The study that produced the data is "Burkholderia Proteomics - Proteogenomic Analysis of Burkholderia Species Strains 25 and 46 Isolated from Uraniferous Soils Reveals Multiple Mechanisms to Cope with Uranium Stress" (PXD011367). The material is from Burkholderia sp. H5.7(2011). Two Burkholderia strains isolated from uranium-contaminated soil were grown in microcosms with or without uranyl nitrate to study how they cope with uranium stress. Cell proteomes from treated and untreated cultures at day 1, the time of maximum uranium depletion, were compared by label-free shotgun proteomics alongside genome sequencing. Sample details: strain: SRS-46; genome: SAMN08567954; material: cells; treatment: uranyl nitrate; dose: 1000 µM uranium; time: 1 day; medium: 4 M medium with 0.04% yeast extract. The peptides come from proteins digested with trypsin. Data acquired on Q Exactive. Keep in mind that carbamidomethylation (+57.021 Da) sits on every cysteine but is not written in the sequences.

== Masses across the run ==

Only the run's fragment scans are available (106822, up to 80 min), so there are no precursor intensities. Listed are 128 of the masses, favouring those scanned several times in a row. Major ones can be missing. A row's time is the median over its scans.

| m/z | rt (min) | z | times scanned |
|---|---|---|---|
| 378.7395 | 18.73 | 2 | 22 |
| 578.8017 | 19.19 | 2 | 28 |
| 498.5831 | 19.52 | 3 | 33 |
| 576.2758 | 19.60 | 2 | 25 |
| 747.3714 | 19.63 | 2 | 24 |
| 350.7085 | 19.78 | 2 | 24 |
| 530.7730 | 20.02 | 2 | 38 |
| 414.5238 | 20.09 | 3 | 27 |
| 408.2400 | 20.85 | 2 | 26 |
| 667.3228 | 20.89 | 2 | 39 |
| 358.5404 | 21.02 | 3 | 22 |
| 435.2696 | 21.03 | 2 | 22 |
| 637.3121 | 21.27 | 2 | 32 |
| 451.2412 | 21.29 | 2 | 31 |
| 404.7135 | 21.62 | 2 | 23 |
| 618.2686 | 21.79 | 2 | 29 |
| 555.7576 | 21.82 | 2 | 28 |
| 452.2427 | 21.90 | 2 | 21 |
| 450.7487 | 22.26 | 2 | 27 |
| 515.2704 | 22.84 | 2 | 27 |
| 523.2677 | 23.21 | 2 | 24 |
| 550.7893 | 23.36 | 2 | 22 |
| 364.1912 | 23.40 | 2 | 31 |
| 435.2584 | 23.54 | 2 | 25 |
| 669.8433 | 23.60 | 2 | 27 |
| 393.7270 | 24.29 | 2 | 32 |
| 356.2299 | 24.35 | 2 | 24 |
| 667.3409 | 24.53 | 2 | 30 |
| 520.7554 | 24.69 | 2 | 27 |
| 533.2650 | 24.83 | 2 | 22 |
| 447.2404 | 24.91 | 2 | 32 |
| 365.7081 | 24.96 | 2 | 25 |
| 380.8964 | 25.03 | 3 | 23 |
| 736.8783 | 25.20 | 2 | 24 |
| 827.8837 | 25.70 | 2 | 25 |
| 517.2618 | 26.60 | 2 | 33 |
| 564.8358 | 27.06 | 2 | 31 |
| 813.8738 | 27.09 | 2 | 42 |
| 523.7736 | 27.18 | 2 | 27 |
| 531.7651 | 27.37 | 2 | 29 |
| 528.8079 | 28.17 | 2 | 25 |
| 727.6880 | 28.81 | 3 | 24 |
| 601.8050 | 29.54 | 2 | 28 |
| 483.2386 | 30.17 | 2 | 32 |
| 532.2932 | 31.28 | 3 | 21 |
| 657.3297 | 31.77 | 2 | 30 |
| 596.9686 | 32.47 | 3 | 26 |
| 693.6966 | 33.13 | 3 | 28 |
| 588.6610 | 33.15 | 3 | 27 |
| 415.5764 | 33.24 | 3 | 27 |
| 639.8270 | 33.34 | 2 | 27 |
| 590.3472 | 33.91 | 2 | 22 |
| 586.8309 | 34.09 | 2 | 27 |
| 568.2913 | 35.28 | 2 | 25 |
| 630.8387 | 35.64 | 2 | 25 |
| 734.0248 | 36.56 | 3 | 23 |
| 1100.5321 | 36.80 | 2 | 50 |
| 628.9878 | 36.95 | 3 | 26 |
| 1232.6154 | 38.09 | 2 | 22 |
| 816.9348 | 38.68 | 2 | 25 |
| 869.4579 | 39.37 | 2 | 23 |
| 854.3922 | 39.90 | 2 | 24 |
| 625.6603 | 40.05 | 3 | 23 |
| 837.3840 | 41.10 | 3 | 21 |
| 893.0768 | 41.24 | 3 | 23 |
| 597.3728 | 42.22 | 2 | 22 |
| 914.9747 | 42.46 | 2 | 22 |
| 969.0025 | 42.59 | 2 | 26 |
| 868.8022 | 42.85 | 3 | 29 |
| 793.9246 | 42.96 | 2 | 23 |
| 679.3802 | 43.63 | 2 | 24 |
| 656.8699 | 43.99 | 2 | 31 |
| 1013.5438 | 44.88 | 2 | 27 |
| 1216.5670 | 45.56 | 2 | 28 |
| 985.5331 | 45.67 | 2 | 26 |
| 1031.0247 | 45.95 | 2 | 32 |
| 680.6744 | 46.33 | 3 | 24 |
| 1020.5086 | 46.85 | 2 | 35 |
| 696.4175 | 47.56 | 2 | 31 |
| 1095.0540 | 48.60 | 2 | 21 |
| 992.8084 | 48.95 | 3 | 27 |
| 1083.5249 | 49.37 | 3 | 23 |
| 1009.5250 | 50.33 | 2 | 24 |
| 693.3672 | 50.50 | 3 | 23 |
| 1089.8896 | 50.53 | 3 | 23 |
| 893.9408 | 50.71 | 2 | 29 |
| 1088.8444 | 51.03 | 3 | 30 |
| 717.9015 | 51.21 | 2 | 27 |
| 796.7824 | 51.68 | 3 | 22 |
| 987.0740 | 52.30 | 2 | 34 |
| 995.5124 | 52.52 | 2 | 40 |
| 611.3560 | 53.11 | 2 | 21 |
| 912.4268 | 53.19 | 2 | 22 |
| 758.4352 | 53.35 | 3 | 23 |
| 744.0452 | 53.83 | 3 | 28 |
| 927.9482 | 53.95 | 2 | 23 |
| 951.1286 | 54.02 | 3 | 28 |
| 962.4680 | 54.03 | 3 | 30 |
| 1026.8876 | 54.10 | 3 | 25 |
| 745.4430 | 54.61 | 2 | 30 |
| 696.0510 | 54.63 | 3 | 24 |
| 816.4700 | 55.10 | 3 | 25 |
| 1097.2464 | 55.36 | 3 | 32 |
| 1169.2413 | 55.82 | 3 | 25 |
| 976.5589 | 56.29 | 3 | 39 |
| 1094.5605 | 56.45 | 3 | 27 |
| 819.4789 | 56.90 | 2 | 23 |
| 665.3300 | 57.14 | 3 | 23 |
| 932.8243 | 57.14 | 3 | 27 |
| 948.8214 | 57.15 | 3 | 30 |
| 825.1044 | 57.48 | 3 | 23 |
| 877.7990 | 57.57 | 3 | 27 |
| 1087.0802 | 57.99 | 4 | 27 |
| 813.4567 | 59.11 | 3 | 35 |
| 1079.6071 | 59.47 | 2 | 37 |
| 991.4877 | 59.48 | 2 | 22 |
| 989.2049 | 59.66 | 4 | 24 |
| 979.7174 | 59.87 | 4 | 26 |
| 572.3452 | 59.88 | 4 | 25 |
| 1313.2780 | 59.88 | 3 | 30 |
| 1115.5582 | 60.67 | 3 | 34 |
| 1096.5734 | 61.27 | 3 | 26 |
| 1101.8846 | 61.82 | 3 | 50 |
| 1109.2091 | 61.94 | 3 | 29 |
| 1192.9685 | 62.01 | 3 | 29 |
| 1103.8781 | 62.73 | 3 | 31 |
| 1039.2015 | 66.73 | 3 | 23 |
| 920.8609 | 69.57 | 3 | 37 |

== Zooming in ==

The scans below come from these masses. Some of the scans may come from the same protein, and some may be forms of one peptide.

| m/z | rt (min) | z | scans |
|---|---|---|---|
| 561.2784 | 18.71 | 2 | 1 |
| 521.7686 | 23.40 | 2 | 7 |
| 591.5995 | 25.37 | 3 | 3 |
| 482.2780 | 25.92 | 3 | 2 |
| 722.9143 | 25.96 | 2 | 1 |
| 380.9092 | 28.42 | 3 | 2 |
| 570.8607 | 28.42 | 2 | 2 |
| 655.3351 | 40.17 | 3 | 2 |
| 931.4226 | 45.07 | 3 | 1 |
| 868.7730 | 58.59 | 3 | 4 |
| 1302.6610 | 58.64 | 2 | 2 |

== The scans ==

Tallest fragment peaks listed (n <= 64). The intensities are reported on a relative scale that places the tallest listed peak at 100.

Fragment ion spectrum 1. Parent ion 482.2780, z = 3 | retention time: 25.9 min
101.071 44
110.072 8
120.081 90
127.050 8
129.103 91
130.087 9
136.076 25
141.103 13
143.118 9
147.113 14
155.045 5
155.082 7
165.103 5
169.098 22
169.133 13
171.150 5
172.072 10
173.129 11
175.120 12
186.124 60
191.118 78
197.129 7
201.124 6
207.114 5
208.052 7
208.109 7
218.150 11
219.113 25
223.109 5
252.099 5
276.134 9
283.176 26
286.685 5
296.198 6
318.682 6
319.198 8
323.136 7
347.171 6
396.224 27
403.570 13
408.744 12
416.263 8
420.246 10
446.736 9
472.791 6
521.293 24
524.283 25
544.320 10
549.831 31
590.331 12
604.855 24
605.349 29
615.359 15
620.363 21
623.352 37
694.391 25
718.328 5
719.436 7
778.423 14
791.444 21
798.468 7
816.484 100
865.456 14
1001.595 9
Peak annotations: 101.07 imm(Q) | 120.08 imm(F) | 129.10 y1-H2O+ | 130.09 y1-NH3+ | 147.11 y1+ | 155.08 int. PG | 169.13 int. PV-CO | 186.12 int. GK | 191.12 a2+ | 197.13 int. PV | 201.12 y2-NH3+ | 218.15 y2+ | 219.11 b2+ | 276.13 int. FQ | 283.18 int. PGK | 296.20 int. PVV | 319.20 y3+ | 347.17 b3+ | 408.74 y8++ | 420.25 y4+ | 472.79 y9++ | 521.29 y5+ | 549.83 y11++ | 604.86 y12-H2O++ | 605.35 y12-NH3++ | 620.36 y6+ | 719.44 y7+ | 798.47 y8-H2O+ | 816.48 y8+ | 1001.60 y10+
Peptide candidates: {"AFQPGKPVVTTTAK": "firm"}

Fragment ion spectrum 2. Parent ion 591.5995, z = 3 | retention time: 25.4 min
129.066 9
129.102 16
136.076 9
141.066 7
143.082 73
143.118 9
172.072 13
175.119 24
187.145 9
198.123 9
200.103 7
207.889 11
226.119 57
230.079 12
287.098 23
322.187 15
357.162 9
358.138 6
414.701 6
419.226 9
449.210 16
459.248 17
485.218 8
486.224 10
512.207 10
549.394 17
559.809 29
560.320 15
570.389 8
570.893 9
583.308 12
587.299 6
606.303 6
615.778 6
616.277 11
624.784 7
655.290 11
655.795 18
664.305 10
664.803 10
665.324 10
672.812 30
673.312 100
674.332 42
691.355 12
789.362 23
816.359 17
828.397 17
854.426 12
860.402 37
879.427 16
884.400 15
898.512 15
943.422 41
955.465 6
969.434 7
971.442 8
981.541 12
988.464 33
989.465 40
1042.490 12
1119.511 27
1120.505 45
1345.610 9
Peak annotations: 143.08 b2+ | 172.07 int. GGG | 175.12 y1+ | 200.10 b3+ | 230.08 int. GGD | 287.10 int. GGGD | 322.19 y2+ | 357.16 int. PQM | 459.25 y3+ | 485.22 int. PQMQ | 486.22 y8-NH3++ | 587.30 y4+ | 615.78 y10-NH3++ | 664.31 y11-NH3++ | 664.80 y11-NH3++ isotope | 672.81 y11++ | 674.33 y5+ | 789.36 y6+ | 860.40 y7+ | 971.44 y8-NH3+ | 988.46 y8+ | 989.47 y8+ isotope | 1119.51 y9+
Peptide candidates: {"AAGGGDPQMQADSQHFR": "firm"}

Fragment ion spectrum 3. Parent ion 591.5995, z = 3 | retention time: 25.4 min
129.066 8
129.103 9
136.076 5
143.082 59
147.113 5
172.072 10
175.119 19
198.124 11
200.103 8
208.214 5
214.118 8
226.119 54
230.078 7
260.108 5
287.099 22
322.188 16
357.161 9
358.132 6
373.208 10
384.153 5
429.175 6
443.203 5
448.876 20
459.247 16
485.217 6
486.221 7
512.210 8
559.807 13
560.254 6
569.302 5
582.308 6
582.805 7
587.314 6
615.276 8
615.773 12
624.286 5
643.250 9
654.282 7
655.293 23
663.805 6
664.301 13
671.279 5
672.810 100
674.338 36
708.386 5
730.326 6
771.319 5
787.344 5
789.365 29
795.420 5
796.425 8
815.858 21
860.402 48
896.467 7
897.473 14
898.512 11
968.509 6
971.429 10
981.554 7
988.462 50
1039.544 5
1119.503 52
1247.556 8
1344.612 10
The same precursor as scan 2 and at about the same time. Shared peaks include scan 2's y2+, y3+, y5+, y6+, y7+, y8+, y9+ and y11++.
Peak annotations: 129.07 int. AG | 143.08 b2+ | 172.07 int. GGG | 175.12 y1+ | 198.12 int. PQ-CO | 200.10 b3+ | 226.12 int. PQ | 230.08 int. GGD | 260.11 int. QM | 287.10 int. GGGD | 322.19 y2+ | 357.16 int. PQM | 429.18 b6+ | 459.25 y3+ | 485.22 int. PQMQ | 486.22 y8-NH3++ | 560.25 y9++ | 615.28 y10-H2O++ | 615.77 y10-NH3++ | 624.29 y10++ | 654.28 b8+ | 663.81 y11-H2O++ | 664.30 y11-NH3++ | 671.28 int. PQMQAD | 672.81 y11++ | 674.34 y5+ | 730.33 y12++ | 787.34 y14++ | 789.37 y6+ | 815.86 y15++ | 860.40 y7+ | 971.43 y8-NH3+ | 988.46 y8+ | 1119.50 y9+ | 1247.56 y10+ | 1344.61 y11+
Peptide candidates: {"AAGGGDPQMQADSQHFR": "firm"}

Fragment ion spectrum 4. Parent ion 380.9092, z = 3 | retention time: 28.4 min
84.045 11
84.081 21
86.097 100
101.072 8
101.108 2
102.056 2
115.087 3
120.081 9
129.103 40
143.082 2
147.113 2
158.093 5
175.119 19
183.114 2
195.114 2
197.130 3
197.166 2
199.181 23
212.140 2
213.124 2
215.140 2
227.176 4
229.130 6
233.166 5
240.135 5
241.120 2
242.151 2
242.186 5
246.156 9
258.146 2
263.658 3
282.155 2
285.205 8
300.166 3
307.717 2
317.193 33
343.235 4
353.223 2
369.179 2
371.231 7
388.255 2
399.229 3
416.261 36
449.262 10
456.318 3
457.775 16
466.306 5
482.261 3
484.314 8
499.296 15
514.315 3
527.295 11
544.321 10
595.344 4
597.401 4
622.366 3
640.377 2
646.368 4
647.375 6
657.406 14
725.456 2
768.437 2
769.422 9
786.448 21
Peak annotations: 84.05 imm(E-H2O) | 84.08 imm(K-NH3) | 86.10 imm(L/I) | 101.07 imm(Q) | 101.11 imm(K) | 102.06 imm(E) | 115.09 int. AA-CO | 143.08 int. AA | 158.09 y1-NH3+ | 175.12 y1+ | 199.18 a2+ | 227.18 b2+ | 229.13 y2-NH3+ | 240.14 int. KE-H2O | 242.15 int. IQ | 242.19 int. IK | 246.16 y2+ | 258.15 int. KE | 300.17 y3-NH3+ | 317.19 y3+ | 371.23 int. IKE | 416.26 y4+ | 449.26 y8-NH3++ | 456.32 a4+ | 457.78 y8++ | 466.31 b4-H2O+ | 484.31 b4+ | 514.32 y9++ | 527.30 y5-NH3+ | 544.32 y5+ | 597.40 b5+ | 640.38 y6-NH3+ | 657.41 y6+ | 725.46 b6+ | 768.44 y7-H2O+ | 769.42 y7-NH3+ | 786.45 y7+
Peptide candidates: {"LIKEIQVAAR": "firm"}

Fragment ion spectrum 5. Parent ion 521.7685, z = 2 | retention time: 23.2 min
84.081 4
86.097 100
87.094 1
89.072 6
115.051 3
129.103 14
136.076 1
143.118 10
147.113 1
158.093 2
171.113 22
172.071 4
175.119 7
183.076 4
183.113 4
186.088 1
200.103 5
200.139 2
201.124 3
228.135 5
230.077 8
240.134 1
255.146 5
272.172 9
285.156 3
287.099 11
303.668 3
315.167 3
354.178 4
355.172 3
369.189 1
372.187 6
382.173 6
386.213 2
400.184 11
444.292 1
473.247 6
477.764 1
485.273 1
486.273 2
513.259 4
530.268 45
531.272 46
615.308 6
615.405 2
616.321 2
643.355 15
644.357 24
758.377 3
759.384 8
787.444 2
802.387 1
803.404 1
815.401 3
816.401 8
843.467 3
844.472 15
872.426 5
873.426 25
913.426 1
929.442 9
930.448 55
Peak annotations: 86.10 imm(L/I) | 115.05 int. GG | 143.12 a2+ | 158.09 y1-NH3+ | 171.11 b2+ | 172.07 int. GGG | 175.12 y1+ | 200.14 a3+ | 228.14 b3+ | 230.08 int. GGD | 255.15 y2-NH3+ | 272.17 y2+ | 285.16 b4+ | 287.10 int. GGGD | 369.19 y3-NH3+ | 372.19 a5+ | 382.17 b5-H2O+ | 386.21 y3+ | 400.18 b5+ | 473.25 y4+ | 530.27 y5+ | 643.36 y6+ | 758.38 y7+ | 815.40 y8+ | 872.43 y9+ | 929.44 y10+
Peptide candidates: {"LGGGDIGSNPR": "firm"}

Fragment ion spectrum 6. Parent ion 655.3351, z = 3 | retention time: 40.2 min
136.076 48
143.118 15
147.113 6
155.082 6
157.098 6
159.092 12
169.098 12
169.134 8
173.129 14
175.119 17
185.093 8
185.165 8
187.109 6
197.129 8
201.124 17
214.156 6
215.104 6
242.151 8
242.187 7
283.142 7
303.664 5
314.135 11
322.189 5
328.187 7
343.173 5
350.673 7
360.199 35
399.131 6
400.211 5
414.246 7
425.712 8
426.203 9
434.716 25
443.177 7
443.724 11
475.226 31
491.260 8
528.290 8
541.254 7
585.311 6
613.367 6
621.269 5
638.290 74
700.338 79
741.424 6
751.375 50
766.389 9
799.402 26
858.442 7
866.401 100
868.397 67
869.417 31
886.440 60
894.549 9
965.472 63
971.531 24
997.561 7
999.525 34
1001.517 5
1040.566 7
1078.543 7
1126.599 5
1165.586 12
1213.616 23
Peak annotations: 136.08 imm(Y) | 169.10 int. VS-H2O | 173.13 int. TV-CO | 175.12 y1+ | 187.11 int. VS | 201.12 int. TV | 215.10 int. DV | 328.19 int. IVD | 343.17 y3-NH3+ | 350.67 b7++ | 360.20 y3+ | 400.21 b8++ | 414.25 b4+ | 434.72 b9-H2O++ | 443.72 b9++ | 475.23 y4+ | 491.26 b10-H2O++ | 528.29 b5+ | 585.31 b6+ | 621.27 y5-NH3+ | 638.29 y5+ | 700.34 b7+ | 751.38 y6+ | 799.40 b8+ | 858.44 a9+ | 866.40 y7+ | 869.42 b9-NH3+ | 886.44 b9+ | 965.47 y8+ | 971.53 a10+ | 999.53 b10+ | 1165.59 y10+ | 1213.62 b12+
Peptide candidates: {"RGTVNGDVSIVDLYDNAR": "firm"}

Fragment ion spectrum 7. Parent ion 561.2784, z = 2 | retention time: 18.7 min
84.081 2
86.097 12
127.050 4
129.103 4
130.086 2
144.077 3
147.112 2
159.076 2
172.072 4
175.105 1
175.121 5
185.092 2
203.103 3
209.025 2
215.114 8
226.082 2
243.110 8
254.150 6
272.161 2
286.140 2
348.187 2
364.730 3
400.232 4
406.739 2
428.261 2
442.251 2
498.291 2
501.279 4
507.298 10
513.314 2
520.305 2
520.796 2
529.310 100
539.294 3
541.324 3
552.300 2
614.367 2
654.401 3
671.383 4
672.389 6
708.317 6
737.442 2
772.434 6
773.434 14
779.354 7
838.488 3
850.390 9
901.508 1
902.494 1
Peak annotations: 84.08 imm(K-NH3) | 86.10 imm(L/I) | 129.10 y1-H2O+ | 130.09 y1-NH3+ | 147.11 y1+ | 159.08 b2+ | 254.15 b3-H2O+ | 272.16 b3+ | 348.19 y4+ | 708.32 y8+ | 779.35 y9+ | 850.39 y10+
Peptide candidates: {"GTIAASDASGGSK": "firm"}

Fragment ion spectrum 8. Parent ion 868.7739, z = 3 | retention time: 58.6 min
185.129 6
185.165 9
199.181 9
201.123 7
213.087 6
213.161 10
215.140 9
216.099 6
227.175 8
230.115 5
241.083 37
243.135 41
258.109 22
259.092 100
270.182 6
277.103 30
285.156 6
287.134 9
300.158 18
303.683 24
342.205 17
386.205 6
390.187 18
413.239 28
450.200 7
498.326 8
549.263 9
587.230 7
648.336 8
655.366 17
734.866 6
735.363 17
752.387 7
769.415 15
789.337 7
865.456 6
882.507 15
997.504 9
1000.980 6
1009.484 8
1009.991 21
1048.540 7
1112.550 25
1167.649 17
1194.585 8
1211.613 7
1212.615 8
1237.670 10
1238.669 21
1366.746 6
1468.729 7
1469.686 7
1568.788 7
Peak annotations: 185.13 int. AL | 185.17 int. VI-CO | 199.18 a2+ | 213.16 int. VI | 215.14 int. LE-CO | 216.10 int. TN | 227.18 b2+ | 230.12 int. QE-CO | 243.14 int. LE | 258.11 int. QE | 259.09 y2-H2O+ | 277.10 y2+ | 285.16 int. NAV | 287.13 int. TNA | 300.16 int. LDA | 342.21 b3+ | 386.21 int. TNAV | 413.24 b4+ | 450.20 int. YTNA | 655.37 b6+ | 752.39 b7-NH3+ | 769.42 b7+ | 865.46 b8-NH3+ | 882.51 b8+ | 1112.55 b10+ | 1194.59 b11-NH3+ | 1211.61 b11+ | 1212.62 b11+ isotope | 1468.73 b13+
Peptide candidates: {"LLDALENLDDVQEVYTNAVIVEE": "firm"}

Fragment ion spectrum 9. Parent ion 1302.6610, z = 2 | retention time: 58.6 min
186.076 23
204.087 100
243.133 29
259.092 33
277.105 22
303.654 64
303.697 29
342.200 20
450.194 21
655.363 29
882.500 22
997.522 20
Same neutral mass as scan 8, in a different charge state and at about the same time. Shared peaks include that scan's b3+, b6+, b8+ and y2+.
Peak annotations: 259.09 y2-H2O+ | 277.11 y2+ | 342.20 b3+ | 655.36 b6+ | 882.50 b8+ | 997.52 b9+
Peptide candidates: {"LLDALENLDDVQEVYTNAVIVEE": "tentative"}

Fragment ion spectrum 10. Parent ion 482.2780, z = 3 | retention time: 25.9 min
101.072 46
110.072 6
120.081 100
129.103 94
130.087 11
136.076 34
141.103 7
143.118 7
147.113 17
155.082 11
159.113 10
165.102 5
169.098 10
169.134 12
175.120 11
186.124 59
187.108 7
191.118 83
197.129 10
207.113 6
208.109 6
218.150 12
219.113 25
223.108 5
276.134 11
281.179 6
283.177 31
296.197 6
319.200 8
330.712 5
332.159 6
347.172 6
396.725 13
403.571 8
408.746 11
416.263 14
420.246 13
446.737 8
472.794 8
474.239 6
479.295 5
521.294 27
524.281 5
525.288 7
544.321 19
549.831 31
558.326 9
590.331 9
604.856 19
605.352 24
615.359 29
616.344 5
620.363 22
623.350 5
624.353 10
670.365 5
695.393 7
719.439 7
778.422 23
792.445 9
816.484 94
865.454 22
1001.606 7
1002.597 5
Same precursor as scan 1 and at about the same time. Shared peaks include that scan's y4+, y5+, y6+, y8+, y8++, y9++, y10+ and y11++.
Peak annotations: 101.07 imm(Q) | 120.08 imm(F) | 129.10 y1-H2O+ | 130.09 y1-NH3+ | 147.11 y1+ | 155.08 int. PG | 169.13 int. PV-CO | 186.12 int. GK | 191.12 a2+ | 197.13 int. PV | 218.15 y2+ | 219.11 b2+ | 276.13 int. FQ | 283.18 int. PGK | 296.20 int. PVV | 319.20 y3+ | 347.17 b3+ | 408.75 y8++ | 420.25 y4+ | 472.79 y9++ | 479.30 int. PGKPV | 521.29 y5+ | 549.83 y11++ | 604.86 y12-H2O++ | 605.35 y12-NH3++ | 620.36 y6+ | 816.48 y8+ | 1001.61 y10+
Peptide candidates: {"AFQPGKPVVTTTAK": "firm"}

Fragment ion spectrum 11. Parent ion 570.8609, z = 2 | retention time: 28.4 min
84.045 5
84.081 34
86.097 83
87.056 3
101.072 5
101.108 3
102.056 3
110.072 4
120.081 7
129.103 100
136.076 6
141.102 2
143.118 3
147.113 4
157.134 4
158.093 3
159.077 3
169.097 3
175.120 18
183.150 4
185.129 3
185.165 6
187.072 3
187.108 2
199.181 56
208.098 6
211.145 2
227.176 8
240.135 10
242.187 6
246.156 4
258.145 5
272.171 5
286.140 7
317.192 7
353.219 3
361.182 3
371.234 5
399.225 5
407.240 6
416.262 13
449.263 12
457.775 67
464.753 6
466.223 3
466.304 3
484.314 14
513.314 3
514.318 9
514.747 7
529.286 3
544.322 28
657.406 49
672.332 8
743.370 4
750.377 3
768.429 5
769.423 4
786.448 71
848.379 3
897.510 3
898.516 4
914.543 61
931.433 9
The same neutral mass as scan 4, at another charge and at about the same time. Shared peaks include that scan's y2+, y3+, y4+, y5+, y6+, y7+, y8++ and y9++.
Peak annotations: 84.05 imm(E-H2O) | 84.08 imm(K-NH3) | 86.10 imm(L/I) | 101.07 imm(Q) | 101.11 imm(K) | 102.06 imm(E) | 158.09 y1-NH3+ | 175.12 y1+ | 199.18 a2+ | 227.18 b2+ | 240.14 int. KE-H2O | 242.19 int. IK | 246.16 y2+ | 258.15 int. KE | 317.19 y3+ | 416.26 y4+ | 449.26 y8-NH3++ | 457.78 y8++ | 466.30 b4-H2O+ | 484.31 b4+ | 514.32 y9++ | 544.32 y5+ | 657.41 y6+ | 769.42 y7-NH3+ | 786.45 y7+ | 897.51 y8-NH3+ | 898.52 y8-NH3+ isotope | 914.54 y8+
Peptide candidates: {"LIKEIQVAAR": "firm"}

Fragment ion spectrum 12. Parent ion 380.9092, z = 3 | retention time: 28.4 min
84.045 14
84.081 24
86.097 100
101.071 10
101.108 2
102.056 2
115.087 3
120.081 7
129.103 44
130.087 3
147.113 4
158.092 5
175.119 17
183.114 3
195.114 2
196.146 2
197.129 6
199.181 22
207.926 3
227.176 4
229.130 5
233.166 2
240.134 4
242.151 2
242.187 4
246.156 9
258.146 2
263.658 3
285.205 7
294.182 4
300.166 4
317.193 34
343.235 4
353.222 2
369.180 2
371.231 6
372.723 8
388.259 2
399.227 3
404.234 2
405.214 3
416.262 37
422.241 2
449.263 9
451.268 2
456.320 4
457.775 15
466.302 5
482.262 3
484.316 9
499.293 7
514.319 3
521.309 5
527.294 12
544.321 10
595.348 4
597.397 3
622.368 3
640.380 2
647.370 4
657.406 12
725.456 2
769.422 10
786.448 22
Same precursor as scan 4 and at about the same time. Shared peaks include that scan's y2+, y3+, y4+, y5+, y6+, y7+, y8++ and y9++.
Peak annotations: 84.05 imm(E-H2O) | 84.08 imm(K-NH3) | 86.10 imm(L/I) | 101.07 imm(Q) | 101.11 imm(K) | 102.06 imm(E) | 158.09 y1-NH3+ | 175.12 y1+ | 199.18 a2+ | 227.18 b2+ | 229.13 y2-NH3+ | 240.13 int. KE-H2O | 242.15 int. IQ | 242.19 int. IK | 246.16 y2+ | 258.15 int. KE | 300.17 y3-NH3+ | 317.19 y3+ | 353.22 int. IKE-H2O | 371.23 int. IKE | 416.26 y4+ | 449.26 y8-NH3++ | 456.32 a4+ | 457.78 y8++ | 466.30 b4-H2O+ | 484.32 b4+ | 514.32 y9++ | 527.29 y5-NH3+ | 544.32 y5+ | 597.40 b5+ | 640.38 y6-NH3+ | 657.41 y6+ | 725.46 b6+ | 769.42 y7-NH3+ | 786.45 y7+
Peptide candidates: {"LIKEIQVAAR": "firm"}

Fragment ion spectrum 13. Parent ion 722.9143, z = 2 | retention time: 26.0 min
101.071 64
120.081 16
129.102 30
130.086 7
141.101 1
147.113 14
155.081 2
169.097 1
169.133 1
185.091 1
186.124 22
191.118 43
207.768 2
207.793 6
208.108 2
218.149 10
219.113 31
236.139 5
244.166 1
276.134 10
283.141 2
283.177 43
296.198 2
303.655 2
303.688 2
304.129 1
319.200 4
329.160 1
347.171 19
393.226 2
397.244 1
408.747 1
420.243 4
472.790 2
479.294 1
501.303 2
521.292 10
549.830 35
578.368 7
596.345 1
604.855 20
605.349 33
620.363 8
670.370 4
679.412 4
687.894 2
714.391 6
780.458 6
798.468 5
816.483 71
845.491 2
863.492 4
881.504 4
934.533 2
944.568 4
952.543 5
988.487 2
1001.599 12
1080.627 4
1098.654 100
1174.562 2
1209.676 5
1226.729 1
Same neutral mass as scan 1, in a different charge state and at about the same time. Recurring here: that scan's y4+, y5+, y6+, y8+, y8++, y9++, y10+ and y11++.
Peak annotations: 101.07 imm(Q) | 120.08 imm(F) | 129.10 y1-H2O+ | 130.09 y1-NH3+ | 147.11 y1+ | 155.08 int. PG | 186.12 int. GK | 191.12 a2+ | 218.15 y2+ | 219.11 b2+ | 276.13 int. FQ | 283.14 int. QPG | 283.18 int. PGK | 296.20 int. PVV | 319.20 y3+ | 329.16 b3-H2O+ | 347.17 b3+ | 397.24 int. PVVT | 408.75 y8++ | 420.24 y4+ | 472.79 y9++ | 479.29 int. PGKPV | 501.30 y10++ | 521.29 y5+ | 549.83 y11++ | 578.37 int. PGKPVV | 604.86 y12-H2O++ | 605.35 y12-NH3++ | 620.36 y6+ | 714.39 precursor-NH3++ | 798.47 y8-H2O+ | 816.48 y8+ | 944.57 y9+ | 1001.60 y10+ | 1080.63 y11-H2O+ | 1098.65 y11+ | 1209.68 b12-H2O+
Peptide candidates: {"AFQPGKPVVTTTAK": "firm"}

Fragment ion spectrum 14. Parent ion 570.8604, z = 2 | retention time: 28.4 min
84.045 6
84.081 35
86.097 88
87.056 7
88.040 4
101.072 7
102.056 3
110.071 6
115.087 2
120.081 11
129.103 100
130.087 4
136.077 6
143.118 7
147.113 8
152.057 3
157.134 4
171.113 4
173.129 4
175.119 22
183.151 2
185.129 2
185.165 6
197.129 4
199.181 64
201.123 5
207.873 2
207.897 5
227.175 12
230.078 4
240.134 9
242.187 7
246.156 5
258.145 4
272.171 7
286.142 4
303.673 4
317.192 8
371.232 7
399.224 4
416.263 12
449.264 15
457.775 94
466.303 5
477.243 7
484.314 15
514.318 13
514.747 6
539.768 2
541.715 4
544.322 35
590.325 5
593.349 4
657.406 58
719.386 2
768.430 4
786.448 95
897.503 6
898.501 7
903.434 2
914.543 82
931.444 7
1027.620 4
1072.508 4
Same neutral mass as scan 4, at another charge and at about the same time. Recurring here: that scan's y2+, y3+, y4+, y5+, y6+, y7+, y8++ and y9++.
Peak annotations: 84.05 imm(E-H2O) | 84.08 imm(K-NH3) | 86.10 imm(L/I) | 101.07 imm(Q) | 102.06 imm(E) | 143.12 int. VA-CO | 171.11 int. VA | 175.12 y1+ | 199.18 a2+ | 227.18 b2+ | 240.13 int. KE-H2O | 242.19 int. IK | 246.16 y2+ | 258.15 int. KE | 317.19 y3+ | 371.23 int. IKE | 416.26 y4+ | 449.26 y8-NH3++ | 457.78 y8++ | 466.30 b4-H2O+ | 484.31 b4+ | 514.32 y9++ | 544.32 y5+ | 657.41 y6+ | 768.43 y7-H2O+ | 786.45 y7+ | 914.54 y8+ | 1027.62 y9+
Peptide candidates: {"LIKEIQVAAR": "firm"}

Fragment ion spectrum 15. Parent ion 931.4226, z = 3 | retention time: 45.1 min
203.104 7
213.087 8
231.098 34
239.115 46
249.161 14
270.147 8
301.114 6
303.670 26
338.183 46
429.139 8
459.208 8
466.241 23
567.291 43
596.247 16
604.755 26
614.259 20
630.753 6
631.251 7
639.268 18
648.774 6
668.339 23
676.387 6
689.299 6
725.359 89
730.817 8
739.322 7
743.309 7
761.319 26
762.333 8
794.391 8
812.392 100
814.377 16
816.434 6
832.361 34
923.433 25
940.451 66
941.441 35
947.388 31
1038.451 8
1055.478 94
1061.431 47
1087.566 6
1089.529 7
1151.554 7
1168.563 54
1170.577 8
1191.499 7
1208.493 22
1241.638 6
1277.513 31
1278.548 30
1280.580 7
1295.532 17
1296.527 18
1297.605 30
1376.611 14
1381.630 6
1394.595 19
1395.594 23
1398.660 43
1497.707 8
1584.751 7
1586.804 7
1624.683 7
Peak annotations: 203.10 int. TT | 213.09 int. PD | 231.10 int. TE | 239.12 b2+ | 301.11 int. ADN | 338.18 y2+ | 459.21 int. TELD | 466.24 y3+ | 567.29 y4+ | 596.25 b5-H2O+ | 604.76 b10++ | 614.26 b5+ | 639.27 b11-H2O++ | 668.34 y5+ | 689.30 b12-NH3++ | 725.36 y6+ | 739.32 b13-H2O++ | 743.31 b6-H2O+ | 761.32 b6+ | 794.39 y7-H2O+ | 812.39 y7+ | 832.36 b7+ | 923.43 y16++ | 940.45 y8+ | 947.39 b8+ | 1038.45 y9-NH3+ | 1055.48 y9+ | 1061.43 b9+ | 1168.56 y10+ | 1208.49 b10+ | 1277.51 b11-H2O+ | 1280.58 y11-NH3+ | 1295.53 b11+ | 1296.53 b11+ isotope | 1297.61 y11+ | 1376.61 b12-H2O+ | 1381.63 y12-NH3+ | 1394.60 b12+ | 1395.59 b12+ isotope | 1398.66 y12+ | 1497.71 y13+ | 1584.75 y14+ | 1624.68 b14+
Peptide candidates: {"HTPDYFADNFSVTELDQSGTTQYR": "firm"}

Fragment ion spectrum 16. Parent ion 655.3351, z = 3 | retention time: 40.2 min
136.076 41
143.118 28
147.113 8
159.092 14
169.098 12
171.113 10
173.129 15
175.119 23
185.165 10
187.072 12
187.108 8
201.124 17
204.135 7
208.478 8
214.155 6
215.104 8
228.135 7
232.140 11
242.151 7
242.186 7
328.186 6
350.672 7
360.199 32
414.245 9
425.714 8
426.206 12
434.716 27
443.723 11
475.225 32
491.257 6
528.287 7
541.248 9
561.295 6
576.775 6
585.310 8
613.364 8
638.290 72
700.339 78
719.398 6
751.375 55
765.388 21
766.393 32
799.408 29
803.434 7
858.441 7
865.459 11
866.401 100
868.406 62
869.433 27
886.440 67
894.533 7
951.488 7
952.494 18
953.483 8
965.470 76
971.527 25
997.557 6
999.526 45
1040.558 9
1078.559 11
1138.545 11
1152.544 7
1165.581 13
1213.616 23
Same precursor as scan 6 and at about the same time. Recurring here: scan 6's y1+, y3+, y4+, y5+, y6+, y7+, y8+ and y10+.
Peak annotations: 136.08 imm(Y) | 169.10 int. VS-H2O | 173.13 int. TV-CO | 175.12 y1+ | 187.11 int. VS | 201.12 int. TV | 215.10 int. DV | 328.19 int. IVD | 350.67 b7++ | 360.20 y3+ | 414.25 b4+ | 434.72 b9-H2O++ | 443.72 b9++ | 475.23 y4+ | 491.26 b10-H2O++ | 528.29 b5+ | 585.31 b6+ | 638.29 y5+ | 700.34 b7+ | 751.38 y6+ | 799.41 b8+ | 858.44 a9+ | 866.40 y7+ | 886.44 b9+ | 965.47 y8+ | 971.53 a10+ | 999.53 b10+ | 1078.56 y9+ | 1165.58 y10+ | 1213.62 b12+
Peptide candidates: {"RGTVNGDVSIVDLYDNAR": "firm"}

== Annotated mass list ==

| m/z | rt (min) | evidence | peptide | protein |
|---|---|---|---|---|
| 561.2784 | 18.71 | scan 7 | GTIAASDASGGSK | a variant or close relative of LPS export ABC transporter periplasmic protein LptC (A0A0J5WW94) |
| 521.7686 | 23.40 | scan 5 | LGGGDIGSNPR | a variant or close relative of Probable transcriptional regulatory protein DM43_5107 (A0AA88Z454) |
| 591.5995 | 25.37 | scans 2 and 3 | AAGGGDPQMQADSQHFR | LPS export ABC transporter periplasmic protein LptC (A0A0J5WW94) |
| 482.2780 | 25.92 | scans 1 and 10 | AFQPGKPVVTTTAK | LPS export ABC transporter periplasmic protein LptC (A0A0J5WW94) |
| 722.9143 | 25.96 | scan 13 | AFQPGKPVVTTTAK | LPS export ABC transporter periplasmic protein LptC (A0A0J5WW94) |
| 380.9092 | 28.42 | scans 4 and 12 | LIKEIQVAAR | Probable transcriptional regulatory protein DM43_5107 (A0AA88Z454) |
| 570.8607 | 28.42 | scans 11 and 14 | LIKEIQVAAR | Probable transcriptional regulatory protein DM43_5107 (A0AA88Z454) |
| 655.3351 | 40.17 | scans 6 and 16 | RGTVNGDVSIVDLYDNAR | LPS export ABC transporter periplasmic protein LptC (A0A0J5WW94) |
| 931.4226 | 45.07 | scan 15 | HTPDYFADNFSVTELDQSGTTQYR | LPS export ABC transporter periplasmic protein LptC (A0A0J5WW94) |
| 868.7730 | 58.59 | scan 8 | LLDALENLDDVQEVYTNAVIVEE | Probable transcriptional regulatory protein DM43_5107 (A0AA88Z454) |
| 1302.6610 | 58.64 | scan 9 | LLDALENLDDVQEVYTNAVIVEE (uncertain) | Probable transcriptional regulatory protein DM43_5107 (A0AA88Z454), if the peptide is right |

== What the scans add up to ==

- Scans 1, 2, 3, 6, 7, 10, 13, 15 and 16: 5 peptides of LPS export ABC transporter periplasmic protein LptC (VL15_16845, A0A0J5WW94, Burkholderia cepacia) or of its close relatives.
- Scans 4, 5, 8, 11, 12 and 14: 3 peptides of Probable transcriptional regulatory protein DM43_5107 (DM43_5107, A0AA88Z454, Burkholderia cepacia) or of its close relatives. Scan 9 may belong here too.